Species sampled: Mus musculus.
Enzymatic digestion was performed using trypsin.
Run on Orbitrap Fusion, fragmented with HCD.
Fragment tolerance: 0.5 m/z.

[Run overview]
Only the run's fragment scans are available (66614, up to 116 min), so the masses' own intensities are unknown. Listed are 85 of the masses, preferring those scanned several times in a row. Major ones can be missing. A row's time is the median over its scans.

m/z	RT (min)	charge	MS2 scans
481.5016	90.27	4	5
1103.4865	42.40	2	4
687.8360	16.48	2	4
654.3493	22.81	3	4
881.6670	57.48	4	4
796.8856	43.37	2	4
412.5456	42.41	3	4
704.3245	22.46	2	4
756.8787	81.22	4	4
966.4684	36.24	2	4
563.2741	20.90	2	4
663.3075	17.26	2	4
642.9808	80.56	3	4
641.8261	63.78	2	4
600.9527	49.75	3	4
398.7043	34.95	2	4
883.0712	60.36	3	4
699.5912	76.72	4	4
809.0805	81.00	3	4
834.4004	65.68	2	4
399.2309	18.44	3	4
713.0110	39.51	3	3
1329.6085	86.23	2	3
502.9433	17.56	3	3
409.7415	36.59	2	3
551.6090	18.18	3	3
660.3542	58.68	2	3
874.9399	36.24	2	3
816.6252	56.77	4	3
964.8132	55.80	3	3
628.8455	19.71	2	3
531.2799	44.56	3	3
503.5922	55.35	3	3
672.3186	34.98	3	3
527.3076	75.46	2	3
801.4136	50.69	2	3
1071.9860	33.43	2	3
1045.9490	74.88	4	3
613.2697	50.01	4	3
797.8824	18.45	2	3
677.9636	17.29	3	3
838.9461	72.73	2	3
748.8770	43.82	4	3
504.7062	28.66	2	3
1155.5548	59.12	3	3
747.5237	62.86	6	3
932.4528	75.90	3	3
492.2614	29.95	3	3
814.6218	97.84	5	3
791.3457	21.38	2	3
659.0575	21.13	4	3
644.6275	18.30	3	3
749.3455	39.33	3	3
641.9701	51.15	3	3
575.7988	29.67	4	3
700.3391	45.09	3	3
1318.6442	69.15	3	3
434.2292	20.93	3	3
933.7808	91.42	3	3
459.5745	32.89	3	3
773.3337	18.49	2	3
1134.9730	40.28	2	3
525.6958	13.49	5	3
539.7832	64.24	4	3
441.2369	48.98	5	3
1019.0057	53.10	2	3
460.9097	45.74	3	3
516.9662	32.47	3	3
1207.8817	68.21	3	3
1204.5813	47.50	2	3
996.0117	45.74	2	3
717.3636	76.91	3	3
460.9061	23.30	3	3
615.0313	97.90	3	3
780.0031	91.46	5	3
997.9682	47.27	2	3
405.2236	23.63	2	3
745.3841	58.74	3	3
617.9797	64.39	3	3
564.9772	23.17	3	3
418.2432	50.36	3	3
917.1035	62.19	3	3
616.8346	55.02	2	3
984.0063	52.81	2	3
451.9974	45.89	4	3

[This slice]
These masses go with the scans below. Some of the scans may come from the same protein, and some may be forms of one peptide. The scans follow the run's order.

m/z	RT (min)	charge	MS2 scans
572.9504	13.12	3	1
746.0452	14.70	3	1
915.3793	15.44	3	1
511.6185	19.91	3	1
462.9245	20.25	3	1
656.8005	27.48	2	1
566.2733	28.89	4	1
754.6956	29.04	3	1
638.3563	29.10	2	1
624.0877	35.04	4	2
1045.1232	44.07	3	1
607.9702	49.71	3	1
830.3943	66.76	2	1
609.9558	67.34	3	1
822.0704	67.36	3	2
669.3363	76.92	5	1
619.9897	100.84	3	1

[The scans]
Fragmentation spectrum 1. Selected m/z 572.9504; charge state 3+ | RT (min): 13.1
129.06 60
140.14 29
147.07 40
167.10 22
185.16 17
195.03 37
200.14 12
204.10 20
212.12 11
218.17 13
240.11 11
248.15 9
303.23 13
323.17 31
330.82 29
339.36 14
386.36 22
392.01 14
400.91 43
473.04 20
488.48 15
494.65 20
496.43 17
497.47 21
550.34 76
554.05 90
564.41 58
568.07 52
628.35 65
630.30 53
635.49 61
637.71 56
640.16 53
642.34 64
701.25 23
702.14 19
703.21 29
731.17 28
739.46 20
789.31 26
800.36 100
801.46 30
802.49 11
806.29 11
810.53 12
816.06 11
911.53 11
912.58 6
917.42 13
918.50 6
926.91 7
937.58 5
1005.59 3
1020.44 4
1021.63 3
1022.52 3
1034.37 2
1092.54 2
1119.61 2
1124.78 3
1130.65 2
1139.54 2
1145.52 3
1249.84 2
Assigned peaks:
y1-H2O 129.06
y1 147.07
a2 167.10
b2 195.03
y2 204.10
y3 303.23
b3 323.17
b8-H2O 2+ 386.36
y8 2+ 400.91
y16 3+ 554.05
y7 703.21
b8 789.31
y8 800.36
y8 13C 801.46
b9 917.42
b9 13C 918.50
Shortlist:
* GHQPPGSQQPNTNAVGK, 0.99
Source protein: ubiquitinyl hydrolase 1 (Usp31, E9Q6Y8)

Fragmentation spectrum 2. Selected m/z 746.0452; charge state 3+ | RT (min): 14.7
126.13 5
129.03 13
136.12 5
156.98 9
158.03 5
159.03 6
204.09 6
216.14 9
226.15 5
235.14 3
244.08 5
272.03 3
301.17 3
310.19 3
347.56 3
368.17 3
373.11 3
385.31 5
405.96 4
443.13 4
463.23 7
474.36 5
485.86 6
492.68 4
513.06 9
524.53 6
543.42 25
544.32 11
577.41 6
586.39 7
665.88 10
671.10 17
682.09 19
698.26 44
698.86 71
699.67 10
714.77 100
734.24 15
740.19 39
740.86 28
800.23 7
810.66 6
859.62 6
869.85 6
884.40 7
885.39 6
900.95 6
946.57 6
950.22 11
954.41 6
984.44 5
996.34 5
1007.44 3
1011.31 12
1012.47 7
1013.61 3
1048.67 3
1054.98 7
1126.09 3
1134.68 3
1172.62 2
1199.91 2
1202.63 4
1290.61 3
Assigned peaks:
y1-H2O 156.98
b2 216.14
a3 301.17
b4-H2O 368.17
y5 543.42
y5 13C 544.32
y8 859.62
b9-H2O 884.40
y9 946.57
y19 2+ 954.41
b10-NH3 984.44
y20 2+ 1011.31
y11 1134.68
b12-NH3 1172.62
b13 1290.61
Shortlist:
* QSLGSDRASVTSTSTSKPSSPR, 0.99
Source protein: ubiquitinyl hydrolase 1 (Usp31, E9Q6Y8)

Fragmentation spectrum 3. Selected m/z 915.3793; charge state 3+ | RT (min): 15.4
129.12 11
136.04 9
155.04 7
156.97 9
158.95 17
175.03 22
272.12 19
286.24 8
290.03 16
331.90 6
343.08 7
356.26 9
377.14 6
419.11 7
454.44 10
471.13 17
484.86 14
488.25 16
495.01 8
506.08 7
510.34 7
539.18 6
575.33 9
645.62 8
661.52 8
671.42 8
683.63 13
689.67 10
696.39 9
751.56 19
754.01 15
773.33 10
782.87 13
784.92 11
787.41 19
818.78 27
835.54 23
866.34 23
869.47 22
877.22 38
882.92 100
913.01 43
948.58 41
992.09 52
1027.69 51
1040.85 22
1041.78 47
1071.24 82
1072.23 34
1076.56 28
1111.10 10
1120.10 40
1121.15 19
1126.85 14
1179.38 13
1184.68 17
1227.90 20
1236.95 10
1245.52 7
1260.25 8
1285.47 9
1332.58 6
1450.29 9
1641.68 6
Assigned peaks:
b2-H2O or y1-H2O 156.97
y1 or b2 175.03
y2 272.12
b3 290.03
y3 343.08
b4 377.14
y4 471.13
b5-H2O 488.25
b5 506.08
y14-H3PO4 2+ 754.01
y16-NH3 2+ or y16-H2O 2+ 866.34
b19-H3PO4 2+ or y17-H3PO4 2+ 869.47
precursor-H3PO4 3+ 882.92
y18-H3PO4 2+ 913.01
y19-H3PO4 2+ 948.58
y20-H3PO4 2+ 992.09
y21-H3PO4 2+ 1027.69
y20 2+ 1040.85
y22-H3PO4 2+ or b22-H2O 2+ 1071.24
y21 2+ 1076.56
y22-H2O 2+ 1111.10
y22 2+ 1120.10
y24-H3PO4 2+ 1179.38
y23 2+ 1184.68
y24 2+ or b25-H2O 2+ 1227.90
b25 2+ or b26-H3PO4 2+ 1236.95
y25 2+ or b26 2+ 1285.47
Shortlist:
* SSDSESASASSSGS[+79.9663]ERDAGPEPDKAPR, 0.75
* SSDSESASASSS[+79.9663]GSERDAGPEPDKAPR, 0.10
* none of these, 0.15
Source protein: Diacylglycerol kinase zeta (Dgkz, Q80UP3)

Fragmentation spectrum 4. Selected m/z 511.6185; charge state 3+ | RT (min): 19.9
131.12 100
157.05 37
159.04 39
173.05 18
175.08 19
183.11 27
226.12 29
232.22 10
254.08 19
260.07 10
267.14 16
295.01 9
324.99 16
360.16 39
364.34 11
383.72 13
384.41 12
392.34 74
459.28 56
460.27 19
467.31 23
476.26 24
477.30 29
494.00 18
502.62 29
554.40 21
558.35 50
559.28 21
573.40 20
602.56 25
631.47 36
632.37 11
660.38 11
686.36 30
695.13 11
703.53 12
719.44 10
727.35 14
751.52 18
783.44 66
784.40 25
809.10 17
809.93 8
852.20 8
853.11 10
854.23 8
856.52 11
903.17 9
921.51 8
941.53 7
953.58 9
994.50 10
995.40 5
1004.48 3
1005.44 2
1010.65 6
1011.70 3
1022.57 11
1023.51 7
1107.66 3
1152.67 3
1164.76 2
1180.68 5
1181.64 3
Assigned peaks:
a2 173.05
b2-H2O 183.11
b3-H2O or y8 3+ 254.08
y10 2+ 477.30
y12 2+ 554.40
y14 2+ 631.47
y7 660.38
y9 856.52
y10 953.58
y11 1010.65
y11 13C 1011.70
y12 1107.66
y13 1164.76
Shortlist:
* VTAPGPGPPVAAGGKEK, 0.90
Source protein: ubiquitinyl hydrolase 1 (Usp31, E9Q6Y8)

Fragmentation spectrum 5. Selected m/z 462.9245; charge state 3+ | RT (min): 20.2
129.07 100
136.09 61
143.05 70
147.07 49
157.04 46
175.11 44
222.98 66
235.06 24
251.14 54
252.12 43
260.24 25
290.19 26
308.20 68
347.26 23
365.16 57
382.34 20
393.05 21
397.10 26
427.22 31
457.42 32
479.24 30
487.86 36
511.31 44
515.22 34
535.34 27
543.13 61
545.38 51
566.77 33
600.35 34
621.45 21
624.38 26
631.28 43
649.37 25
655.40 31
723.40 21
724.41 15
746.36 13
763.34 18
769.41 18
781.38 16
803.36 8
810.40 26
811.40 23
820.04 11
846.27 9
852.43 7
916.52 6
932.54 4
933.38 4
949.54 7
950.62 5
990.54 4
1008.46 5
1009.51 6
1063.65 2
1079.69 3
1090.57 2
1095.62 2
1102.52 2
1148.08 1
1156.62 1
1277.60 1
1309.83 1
Assigned peaks:
y1-H2O 129.07
a2 143.05
y1 147.07
y2 260.24
b3-H2O 290.19
b3 308.20
b7 2+ 382.34
y7 2+ 427.22
y4 511.31
b5 535.34
y5 624.38
b6 649.37
b7-NH3 746.36
b7 763.34
y7 852.43
y8-NH3 949.54
y8-NH3 13C 950.62
b9 990.54
y9 1079.69
Shortlist:
* GIHLNNNLNHLK, 0.99
Source protein: ubiquitinyl hydrolase 1 (Usp31, E9Q6Y8)

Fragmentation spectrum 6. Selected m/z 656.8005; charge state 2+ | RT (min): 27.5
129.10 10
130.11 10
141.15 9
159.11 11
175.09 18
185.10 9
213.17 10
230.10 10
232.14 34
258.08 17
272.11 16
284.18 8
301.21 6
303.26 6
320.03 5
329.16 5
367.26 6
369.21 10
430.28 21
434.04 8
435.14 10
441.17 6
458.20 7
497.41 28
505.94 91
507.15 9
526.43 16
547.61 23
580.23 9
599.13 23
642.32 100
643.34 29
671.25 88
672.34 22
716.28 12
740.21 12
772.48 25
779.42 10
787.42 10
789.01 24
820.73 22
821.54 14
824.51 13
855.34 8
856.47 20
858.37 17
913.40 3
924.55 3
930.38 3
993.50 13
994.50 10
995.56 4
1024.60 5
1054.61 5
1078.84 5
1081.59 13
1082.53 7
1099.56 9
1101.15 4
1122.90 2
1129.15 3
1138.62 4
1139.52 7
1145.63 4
Assigned peaks:
y1 175.09
y2 232.14
b2 303.26
y4-NH3 441.17
y4 458.20
y9 2+ 505.94
y6 642.32
y6 13C 643.34
b5 671.25
b5 13C 672.34
b7 855.34
y8 913.40
y9-NH3 993.50
b9 1081.59
b9 13C 1082.53
b10 1138.62
y10 1139.52
Shortlist:
* [+42.0106]-MEPRDPSPEGR, 0.99
Source protein: Diacylglycerol kinase zeta (Dgkz, Q80UP3)

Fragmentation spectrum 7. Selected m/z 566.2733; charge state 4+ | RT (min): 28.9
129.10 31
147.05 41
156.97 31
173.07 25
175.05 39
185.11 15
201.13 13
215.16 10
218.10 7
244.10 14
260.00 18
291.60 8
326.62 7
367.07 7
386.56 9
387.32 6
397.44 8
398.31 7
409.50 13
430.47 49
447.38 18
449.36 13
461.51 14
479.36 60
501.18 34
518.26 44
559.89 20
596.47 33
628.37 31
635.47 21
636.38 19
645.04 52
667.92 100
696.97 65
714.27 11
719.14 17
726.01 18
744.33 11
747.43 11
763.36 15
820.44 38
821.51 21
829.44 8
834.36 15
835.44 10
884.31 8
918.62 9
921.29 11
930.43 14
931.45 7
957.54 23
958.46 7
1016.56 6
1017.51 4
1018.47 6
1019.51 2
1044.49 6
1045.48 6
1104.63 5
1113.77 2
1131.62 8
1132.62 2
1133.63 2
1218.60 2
Assigned peaks:
a2 147.05
b2-H2O or y1-H2O 156.97
y1 or b2 175.05
b3-H2O 244.10
b9 2+ 447.38
y9 2+ 479.36
y4 518.26
b12 2+ 596.47
y18 3+ 635.47
y19 3+ 667.92
y20 3+ or b21 3+ 696.97
y14 2+ 714.27
y21 3+ 726.01
y7 763.36
y8 820.44
y8 13C 821.51
b17 2+ 829.44
y9 957.54
y9 13C 958.46
Shortlist:
* SSSPSRFSGDSPIHGSASTLER, 0.99
Source protein: ubiquitinyl hydrolase 1 (Usp31, E9Q6Y8)

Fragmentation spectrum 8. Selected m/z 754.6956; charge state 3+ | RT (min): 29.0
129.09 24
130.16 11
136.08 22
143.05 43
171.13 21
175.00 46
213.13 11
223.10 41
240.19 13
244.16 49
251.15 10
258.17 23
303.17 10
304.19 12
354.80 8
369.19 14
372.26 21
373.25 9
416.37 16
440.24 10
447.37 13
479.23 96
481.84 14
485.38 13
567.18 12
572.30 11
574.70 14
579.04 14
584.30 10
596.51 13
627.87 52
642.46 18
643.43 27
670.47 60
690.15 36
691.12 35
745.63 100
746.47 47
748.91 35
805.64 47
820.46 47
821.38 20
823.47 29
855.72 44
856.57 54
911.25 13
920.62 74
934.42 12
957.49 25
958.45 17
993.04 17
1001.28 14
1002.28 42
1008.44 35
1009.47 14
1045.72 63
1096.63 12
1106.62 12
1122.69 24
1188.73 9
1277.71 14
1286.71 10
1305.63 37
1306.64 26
Same neutral mass as scan 7, in a different charge state and at about the same time. Shared peaks include that scan's b9 2+, y8, y9 and y9 2+.
Assigned peaks:
b2 or y1 175.00
y5 2+ 303.17
y2 304.19
b9 2+ 447.37
y9 2+ 479.23
b14 3+ 481.84
y11 2+ or b6-H2O 584.30
y12 2+ 627.87
precursor-H2O 3+ 748.91
y8 820.46
y8 13C 821.38
y9 957.49
y9 13C 958.45
y19 2+ 1001.28
b10 1008.44
b10 13C 1009.47
b13 1305.63
b13 13C 1306.64
Shortlist:
* SSSPSRFSGDSPIHGSASTLER, 0.99
Source protein: ubiquitinyl hydrolase 1 (Usp31, E9Q6Y8)

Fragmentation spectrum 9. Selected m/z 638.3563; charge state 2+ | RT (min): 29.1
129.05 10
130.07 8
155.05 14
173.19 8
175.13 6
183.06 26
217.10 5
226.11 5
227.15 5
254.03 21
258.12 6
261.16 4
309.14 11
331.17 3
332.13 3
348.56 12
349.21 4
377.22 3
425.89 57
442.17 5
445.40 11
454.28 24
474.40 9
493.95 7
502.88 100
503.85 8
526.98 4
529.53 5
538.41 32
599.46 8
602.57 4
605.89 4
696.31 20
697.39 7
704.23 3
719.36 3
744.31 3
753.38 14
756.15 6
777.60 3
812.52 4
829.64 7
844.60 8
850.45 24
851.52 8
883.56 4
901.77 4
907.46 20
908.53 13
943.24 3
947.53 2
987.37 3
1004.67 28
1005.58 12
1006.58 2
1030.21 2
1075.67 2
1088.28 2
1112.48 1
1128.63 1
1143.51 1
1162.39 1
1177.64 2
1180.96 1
Relative to scan 4, the neutral mass is about 257.14 Da lighter. Moved by the same mass, divided by the ion's charge: that scan's y9 to 599.46 (y7 here), y10 to 696.31 (y8 here), y10 2+ to 348.56 (y8 2+ here), y11 to 753.38 (y9 here), y12 to 850.45 (y10 here).
Assigned peaks:
y1-H2O 129.05
a2 173.19
b2-H2O 183.06
b3-H2O 254.03
y3 261.16
y4 332.13
y8 2+ 348.56
y9 2+ 377.22
y10 2+ 425.89
y11 2+ 454.28
y12 2+ 502.88
y13 2+ 538.41
y7 599.46
y8 696.31
y8 13C 697.39
y9 753.38
y10 850.45
y10 13C 851.52
y11 907.46
y11 13C 908.53
y12 1004.67
y12 13C 1005.58
y13 1075.67
Shortlist:
* VTAPGPGPPVAAGGK, 0.99
Source protein: ubiquitinyl hydrolase 1 (Usp31, E9Q6Y8)

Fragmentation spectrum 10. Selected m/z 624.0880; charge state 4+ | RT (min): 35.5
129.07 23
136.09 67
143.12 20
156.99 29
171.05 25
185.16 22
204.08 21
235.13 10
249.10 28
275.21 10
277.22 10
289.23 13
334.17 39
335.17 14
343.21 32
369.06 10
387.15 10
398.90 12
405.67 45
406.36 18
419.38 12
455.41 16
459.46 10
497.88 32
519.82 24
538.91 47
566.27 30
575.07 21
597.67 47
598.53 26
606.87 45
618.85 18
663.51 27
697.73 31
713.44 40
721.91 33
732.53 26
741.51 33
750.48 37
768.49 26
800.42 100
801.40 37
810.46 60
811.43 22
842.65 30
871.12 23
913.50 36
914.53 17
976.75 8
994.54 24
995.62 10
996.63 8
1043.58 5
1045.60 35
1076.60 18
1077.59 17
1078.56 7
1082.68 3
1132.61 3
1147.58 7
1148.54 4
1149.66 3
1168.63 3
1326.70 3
Assigned peaks:
y1-H2O 129.07
y3 343.21
y8 2+ 405.67
b9 2+ 455.41
y10 2+ 497.88
b10 2+ 519.82
b12 2+ 606.87
b13 2+ 663.51
y7 713.44
b15-H2O 2+ 741.51
b15 2+ 750.48
y8 810.46
y8 13C 811.43
b17 2+ 842.65
y10 994.54
y10 13C 995.62
y12 1168.63
Shortlist:
* KGRPALASQESSLSSPSPSSPVPVK, 0.90
Source protein: ubiquitinyl hydrolase 1 (Usp31, E9Q6Y8)

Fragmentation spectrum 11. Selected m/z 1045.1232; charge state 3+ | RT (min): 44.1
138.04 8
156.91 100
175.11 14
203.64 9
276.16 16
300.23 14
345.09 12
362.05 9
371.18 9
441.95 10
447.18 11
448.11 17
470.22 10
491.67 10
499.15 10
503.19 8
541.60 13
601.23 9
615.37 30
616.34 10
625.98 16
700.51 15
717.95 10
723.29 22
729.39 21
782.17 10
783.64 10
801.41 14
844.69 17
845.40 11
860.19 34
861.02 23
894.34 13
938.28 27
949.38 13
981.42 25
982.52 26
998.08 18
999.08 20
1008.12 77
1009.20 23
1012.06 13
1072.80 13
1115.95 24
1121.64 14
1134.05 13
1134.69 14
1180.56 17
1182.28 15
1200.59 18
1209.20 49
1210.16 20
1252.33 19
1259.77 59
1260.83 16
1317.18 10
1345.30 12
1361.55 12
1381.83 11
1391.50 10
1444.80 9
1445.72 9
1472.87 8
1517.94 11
Assigned peaks:
y1 175.11
y2 276.16
b5 503.19
y5 615.37
b14 2+ or y12 2+ 723.29
y6 729.39
b15 2+ 801.41
y14 2+ or b16 2+ 844.69
y8 981.42
y17-H2O 2+ 999.08
y17 2+ 1008.12
y18 2+ 1072.80
y19 2+ 1115.95
y20 2+ 1180.56
y21 2+ 1209.20
y22 2+ 1259.77
y27 2+ 1517.94
Shortlist:
* VDNSSLTGESEPQTRSPDC[+47.9847]THDNPLETR, 0.85
* none of these, 0.15
Source protein: Sodium/potassium-transporting ATPase subunit alpha-3 (Atp1a3, Q6PIC6)

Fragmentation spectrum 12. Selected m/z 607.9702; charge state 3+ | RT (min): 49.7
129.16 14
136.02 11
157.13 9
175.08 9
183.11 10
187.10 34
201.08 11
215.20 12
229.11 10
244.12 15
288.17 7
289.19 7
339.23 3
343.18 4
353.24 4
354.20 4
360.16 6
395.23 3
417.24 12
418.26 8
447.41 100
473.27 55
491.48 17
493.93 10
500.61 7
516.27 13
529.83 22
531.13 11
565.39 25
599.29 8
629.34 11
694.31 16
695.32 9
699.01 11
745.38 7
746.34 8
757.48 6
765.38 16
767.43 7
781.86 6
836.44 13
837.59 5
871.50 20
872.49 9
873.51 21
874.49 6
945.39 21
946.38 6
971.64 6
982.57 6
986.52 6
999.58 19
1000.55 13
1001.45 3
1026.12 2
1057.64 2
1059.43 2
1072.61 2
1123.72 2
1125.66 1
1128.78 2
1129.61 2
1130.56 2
Assigned peaks:
Y immonium 136.02
y1-H2O 157.13
y1 175.08
b2-H2O 183.11
b2 201.08
b9 2+ 493.93
y5 694.31
y5 13C 695.32
y6 765.38
b14 2+ 767.43
y7 836.44
y7 13C 837.59
b8 873.51
b8 13C 874.49
b9 986.52
Shortlist:
* AEKAQDTELAAYLENR, 0.99
Source protein: Diacylglycerol kinase zeta (Dgkz, Q80UP3)

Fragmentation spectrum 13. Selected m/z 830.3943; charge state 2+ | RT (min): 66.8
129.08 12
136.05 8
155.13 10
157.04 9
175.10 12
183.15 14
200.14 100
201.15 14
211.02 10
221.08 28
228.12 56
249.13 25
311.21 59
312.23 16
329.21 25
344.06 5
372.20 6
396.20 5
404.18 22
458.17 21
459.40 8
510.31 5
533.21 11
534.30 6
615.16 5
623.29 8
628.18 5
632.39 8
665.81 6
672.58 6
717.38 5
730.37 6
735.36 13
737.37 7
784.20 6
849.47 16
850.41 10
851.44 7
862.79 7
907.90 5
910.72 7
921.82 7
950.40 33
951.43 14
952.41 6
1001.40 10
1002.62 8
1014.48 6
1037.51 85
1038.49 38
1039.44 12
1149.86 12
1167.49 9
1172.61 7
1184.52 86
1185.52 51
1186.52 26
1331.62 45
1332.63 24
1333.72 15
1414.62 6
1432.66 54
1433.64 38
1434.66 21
Assigned peaks:
y1-H2O 157.04
y1 175.10
a2 200.14
b2-NH3 211.02
b2 228.12
b3-H2O 311.21
b3 329.21
y4 404.18
b4-H2O 458.17
y10-H2O 2+ 510.31
y5 533.21
b5 623.29
y6 632.39
y7-H2O 717.38
y7 735.36
y8 849.47
y8 13C 850.41
y9 950.40
y9 13C 951.43
y10 1037.51
y10 13C 1038.49
y11-NH3 1167.49
y11 1184.52
y11 13C 1185.52
y12 1331.62
y12 13C 1332.63
y13 1432.66
y13 13C 1433.64
Shortlist:
* NITFFSTNCVEGTAR, 0.99
Source protein: Sodium/potassium-transporting ATPase subunit alpha-3 (Atp1a3, Q6PIC6)

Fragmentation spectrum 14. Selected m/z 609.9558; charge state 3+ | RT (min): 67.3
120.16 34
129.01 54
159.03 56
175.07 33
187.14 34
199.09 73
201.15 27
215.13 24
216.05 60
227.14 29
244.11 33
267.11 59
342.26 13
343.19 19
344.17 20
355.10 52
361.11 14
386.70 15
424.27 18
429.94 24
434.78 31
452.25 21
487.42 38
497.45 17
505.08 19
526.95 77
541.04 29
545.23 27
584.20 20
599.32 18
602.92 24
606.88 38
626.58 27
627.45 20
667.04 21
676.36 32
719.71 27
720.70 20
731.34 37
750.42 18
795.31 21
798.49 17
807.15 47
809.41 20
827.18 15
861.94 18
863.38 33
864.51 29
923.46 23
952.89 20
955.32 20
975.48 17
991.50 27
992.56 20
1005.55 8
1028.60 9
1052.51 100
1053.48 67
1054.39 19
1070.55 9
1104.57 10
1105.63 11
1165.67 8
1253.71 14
Assigned peaks:
W immonium 159.03
y1 175.07
b2-NH3 199.09
b2 216.05
y2-H2O 343.19
y2-NH3 344.17
y2 361.11
y6 2+ 434.78
y8 2+ 526.95
y4 545.23
y11 2+ 719.71
y5 731.34
y13 2+ 807.15
b14 2+ 827.18
y14-H2O 2+ 861.94
y7 955.32
y8 1052.51
y8 13C 1053.48
y9 1165.67
Shortlist:
* SQSSWSLPSHWSPWR, 0.99
Source protein: ubiquitinyl hydrolase 1 (Usp31, E9Q6Y8)

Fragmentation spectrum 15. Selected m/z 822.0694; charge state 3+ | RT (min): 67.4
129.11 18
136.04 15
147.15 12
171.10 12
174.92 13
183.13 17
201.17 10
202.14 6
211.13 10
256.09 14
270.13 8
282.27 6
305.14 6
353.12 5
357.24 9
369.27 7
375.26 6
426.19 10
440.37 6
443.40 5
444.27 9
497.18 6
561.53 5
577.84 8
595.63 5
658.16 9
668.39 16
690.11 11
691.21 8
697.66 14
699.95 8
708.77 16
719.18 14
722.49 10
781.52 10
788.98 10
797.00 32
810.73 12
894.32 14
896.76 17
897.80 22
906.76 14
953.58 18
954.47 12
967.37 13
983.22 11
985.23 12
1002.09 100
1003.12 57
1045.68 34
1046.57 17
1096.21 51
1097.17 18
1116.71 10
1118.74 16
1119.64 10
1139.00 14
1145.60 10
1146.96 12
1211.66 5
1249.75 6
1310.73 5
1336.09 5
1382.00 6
Assigned peaks:
y1-H2O 129.11
y1 147.15
b2 174.92
y2-NH3 201.17
b3-H2O 256.09
y3 305.14
b4-H2O 357.24
b4 375.26
b5-H2O 444.27
y18 3+ 668.39
y19 3+ 697.66
y16 2+ 896.76
y17 2+ 953.58
y18 2+ 1002.09
y19 2+ 1045.68
y20 2+ 1096.21
y21 2+ or y10-NH3 1145.60
Shortlist:
* SSVTSPLAVNENCMRPSWSLSAK, 0.90
Source protein: ubiquitinyl hydrolase 1 (Usp31, E9Q6Y8)

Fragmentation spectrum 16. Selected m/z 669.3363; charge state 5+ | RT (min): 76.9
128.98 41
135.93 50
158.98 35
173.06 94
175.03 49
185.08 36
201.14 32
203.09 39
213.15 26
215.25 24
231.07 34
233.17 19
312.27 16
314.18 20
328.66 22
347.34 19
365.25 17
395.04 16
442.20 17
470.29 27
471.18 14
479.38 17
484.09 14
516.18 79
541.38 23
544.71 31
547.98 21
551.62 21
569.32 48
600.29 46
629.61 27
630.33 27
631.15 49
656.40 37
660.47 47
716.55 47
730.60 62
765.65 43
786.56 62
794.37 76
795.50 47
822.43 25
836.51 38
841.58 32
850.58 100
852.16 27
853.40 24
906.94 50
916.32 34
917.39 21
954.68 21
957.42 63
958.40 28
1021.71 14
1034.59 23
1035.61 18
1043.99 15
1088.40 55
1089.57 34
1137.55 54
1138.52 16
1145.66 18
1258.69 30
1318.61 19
Assigned peaks:
Y immonium 135.93
y1 175.03
y2 312.27
b6 2+ 328.66
y3-NH3 or a4 442.20
b4 470.29
y7 2+ 479.38
y4 516.18
y8 2+ 544.71
b5 569.32
y15 3+ or b11 2+ 629.61
y5 631.15
b6 656.40
b14 2+ 786.56
y6 794.37
y6 13C 795.50
y13 2+ 822.43
b15-H2O 2+ 841.58
b15 2+ 850.58
b16 2+ 906.94
b8 916.32
b8 13C 917.39
y7 957.42
y7 13C 958.40
y8 1088.40
y8 13C 1089.57
b10 1145.66
b11 1258.69
y10 1318.61
Shortlist:
* LREAVSMETKIPTDQIVLTEMYYDGFHR, 0.99
Source protein: ubiquitinyl hydrolase 1 (Usp31, E9Q6Y8)

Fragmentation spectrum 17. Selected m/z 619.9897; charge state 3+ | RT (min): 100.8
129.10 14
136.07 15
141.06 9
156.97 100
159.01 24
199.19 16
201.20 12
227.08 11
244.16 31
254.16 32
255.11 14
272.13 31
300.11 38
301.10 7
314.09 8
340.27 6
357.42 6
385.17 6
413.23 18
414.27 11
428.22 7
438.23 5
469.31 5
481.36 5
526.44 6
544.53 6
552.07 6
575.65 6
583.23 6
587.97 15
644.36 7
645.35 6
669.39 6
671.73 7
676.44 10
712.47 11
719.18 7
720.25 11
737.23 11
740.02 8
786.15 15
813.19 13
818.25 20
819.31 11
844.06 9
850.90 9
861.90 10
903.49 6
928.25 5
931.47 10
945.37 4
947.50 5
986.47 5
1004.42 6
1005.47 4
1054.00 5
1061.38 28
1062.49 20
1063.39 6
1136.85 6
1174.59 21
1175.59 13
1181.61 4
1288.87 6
Assigned peaks:
y1-H2O 129.10
Y immonium 136.07
b2-H2O 141.06
y2-NH3 227.08
y2 244.16
b3-H2O 254.16
b3 272.13
b4 385.17
y7 2+ 438.23
y10 2+ 587.97
y11 2+ 644.36
y6 712.47
y12 2+ 737.23
y14 2+ 850.90
y8-H2O 986.47
y8 1004.42
y8 13C 1005.47
y9 1061.38
y9 13C 1062.49
y10 1174.59
y10 13C 1175.59
Shortlist:
* ASILWLIGEYCEHVPK, 0.99
Source protein: AP-3 complex subunit beta-2 (Ap3b2, Q9JME5)

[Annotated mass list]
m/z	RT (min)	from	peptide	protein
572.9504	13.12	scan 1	GHQPPGSQQPNTNAVGK	Usp31
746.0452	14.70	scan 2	QSLGSDRASVTSTSTSKPSSPR	Usp31
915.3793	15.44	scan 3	SSDSESASASSSGS[+79.9663]ERDAGPEPDKAPR (site uncertain)	Dgkz
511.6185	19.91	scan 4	VTAPGPGPPVAAGGKEK	Usp31
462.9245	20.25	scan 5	GIHLNNNLNHLK	Usp31
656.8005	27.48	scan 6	[+42.0106]-MEPRDPSPEGR	Dgkz
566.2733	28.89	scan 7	SSSPSRFSGDSPIHGSASTLER	Usp31
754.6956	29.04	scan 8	SSSPSRFSGDSPIHGSASTLER	Usp31
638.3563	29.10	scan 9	VTAPGPGPPVAAGGK	Usp31
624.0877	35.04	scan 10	KGRPALASQESSLSSPSPSSPVPVK	Usp31
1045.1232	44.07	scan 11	VDNSSLTGESEPQTRSPDC[+47.9847]THDNPLETR	Atp1a3
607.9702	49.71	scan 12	AEKAQDTELAAYLENR	Dgkz
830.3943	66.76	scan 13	NITFFSTNCVEGTAR	Atp1a3
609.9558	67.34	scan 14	SQSSWSLPSHWSPWR	Usp31
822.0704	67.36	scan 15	SSVTSPLAVNENCMRPSWSLSAK	Usp31
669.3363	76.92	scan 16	LREAVSMETKIPTDQIVLTEMYYDGFHR	Usp31
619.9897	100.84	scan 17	ASILWLIGEYCEHVPK	Ap3b2

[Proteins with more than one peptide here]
- Scans 1, 2, 4, 5, 7, 8, 9, 10, 14, 15 and 16: 10 peptides of ubiquitinyl hydrolase 1 (Usp31, E9Q6Y8). These scans cover residues 4-20, 343-370, 406-417, 672-686, 843-865, 870-891, 1034-1058, 1153-1174 and 1268-1284 of its 1344 residues.
- Scans 3, 6 and 12: 3 peptides of Diacylglycerol kinase zeta (Dgkz, Q80UP3). These scans cover residues 1-38 and 899-914 of its 929 residues.
- Scans 11 and 13: 2 peptides of Sodium/potassium-transporting ATPase subunit alpha-3 (Atp1a3, Q6PIC6). These scans cover residues 203-245 of its 1013 residues.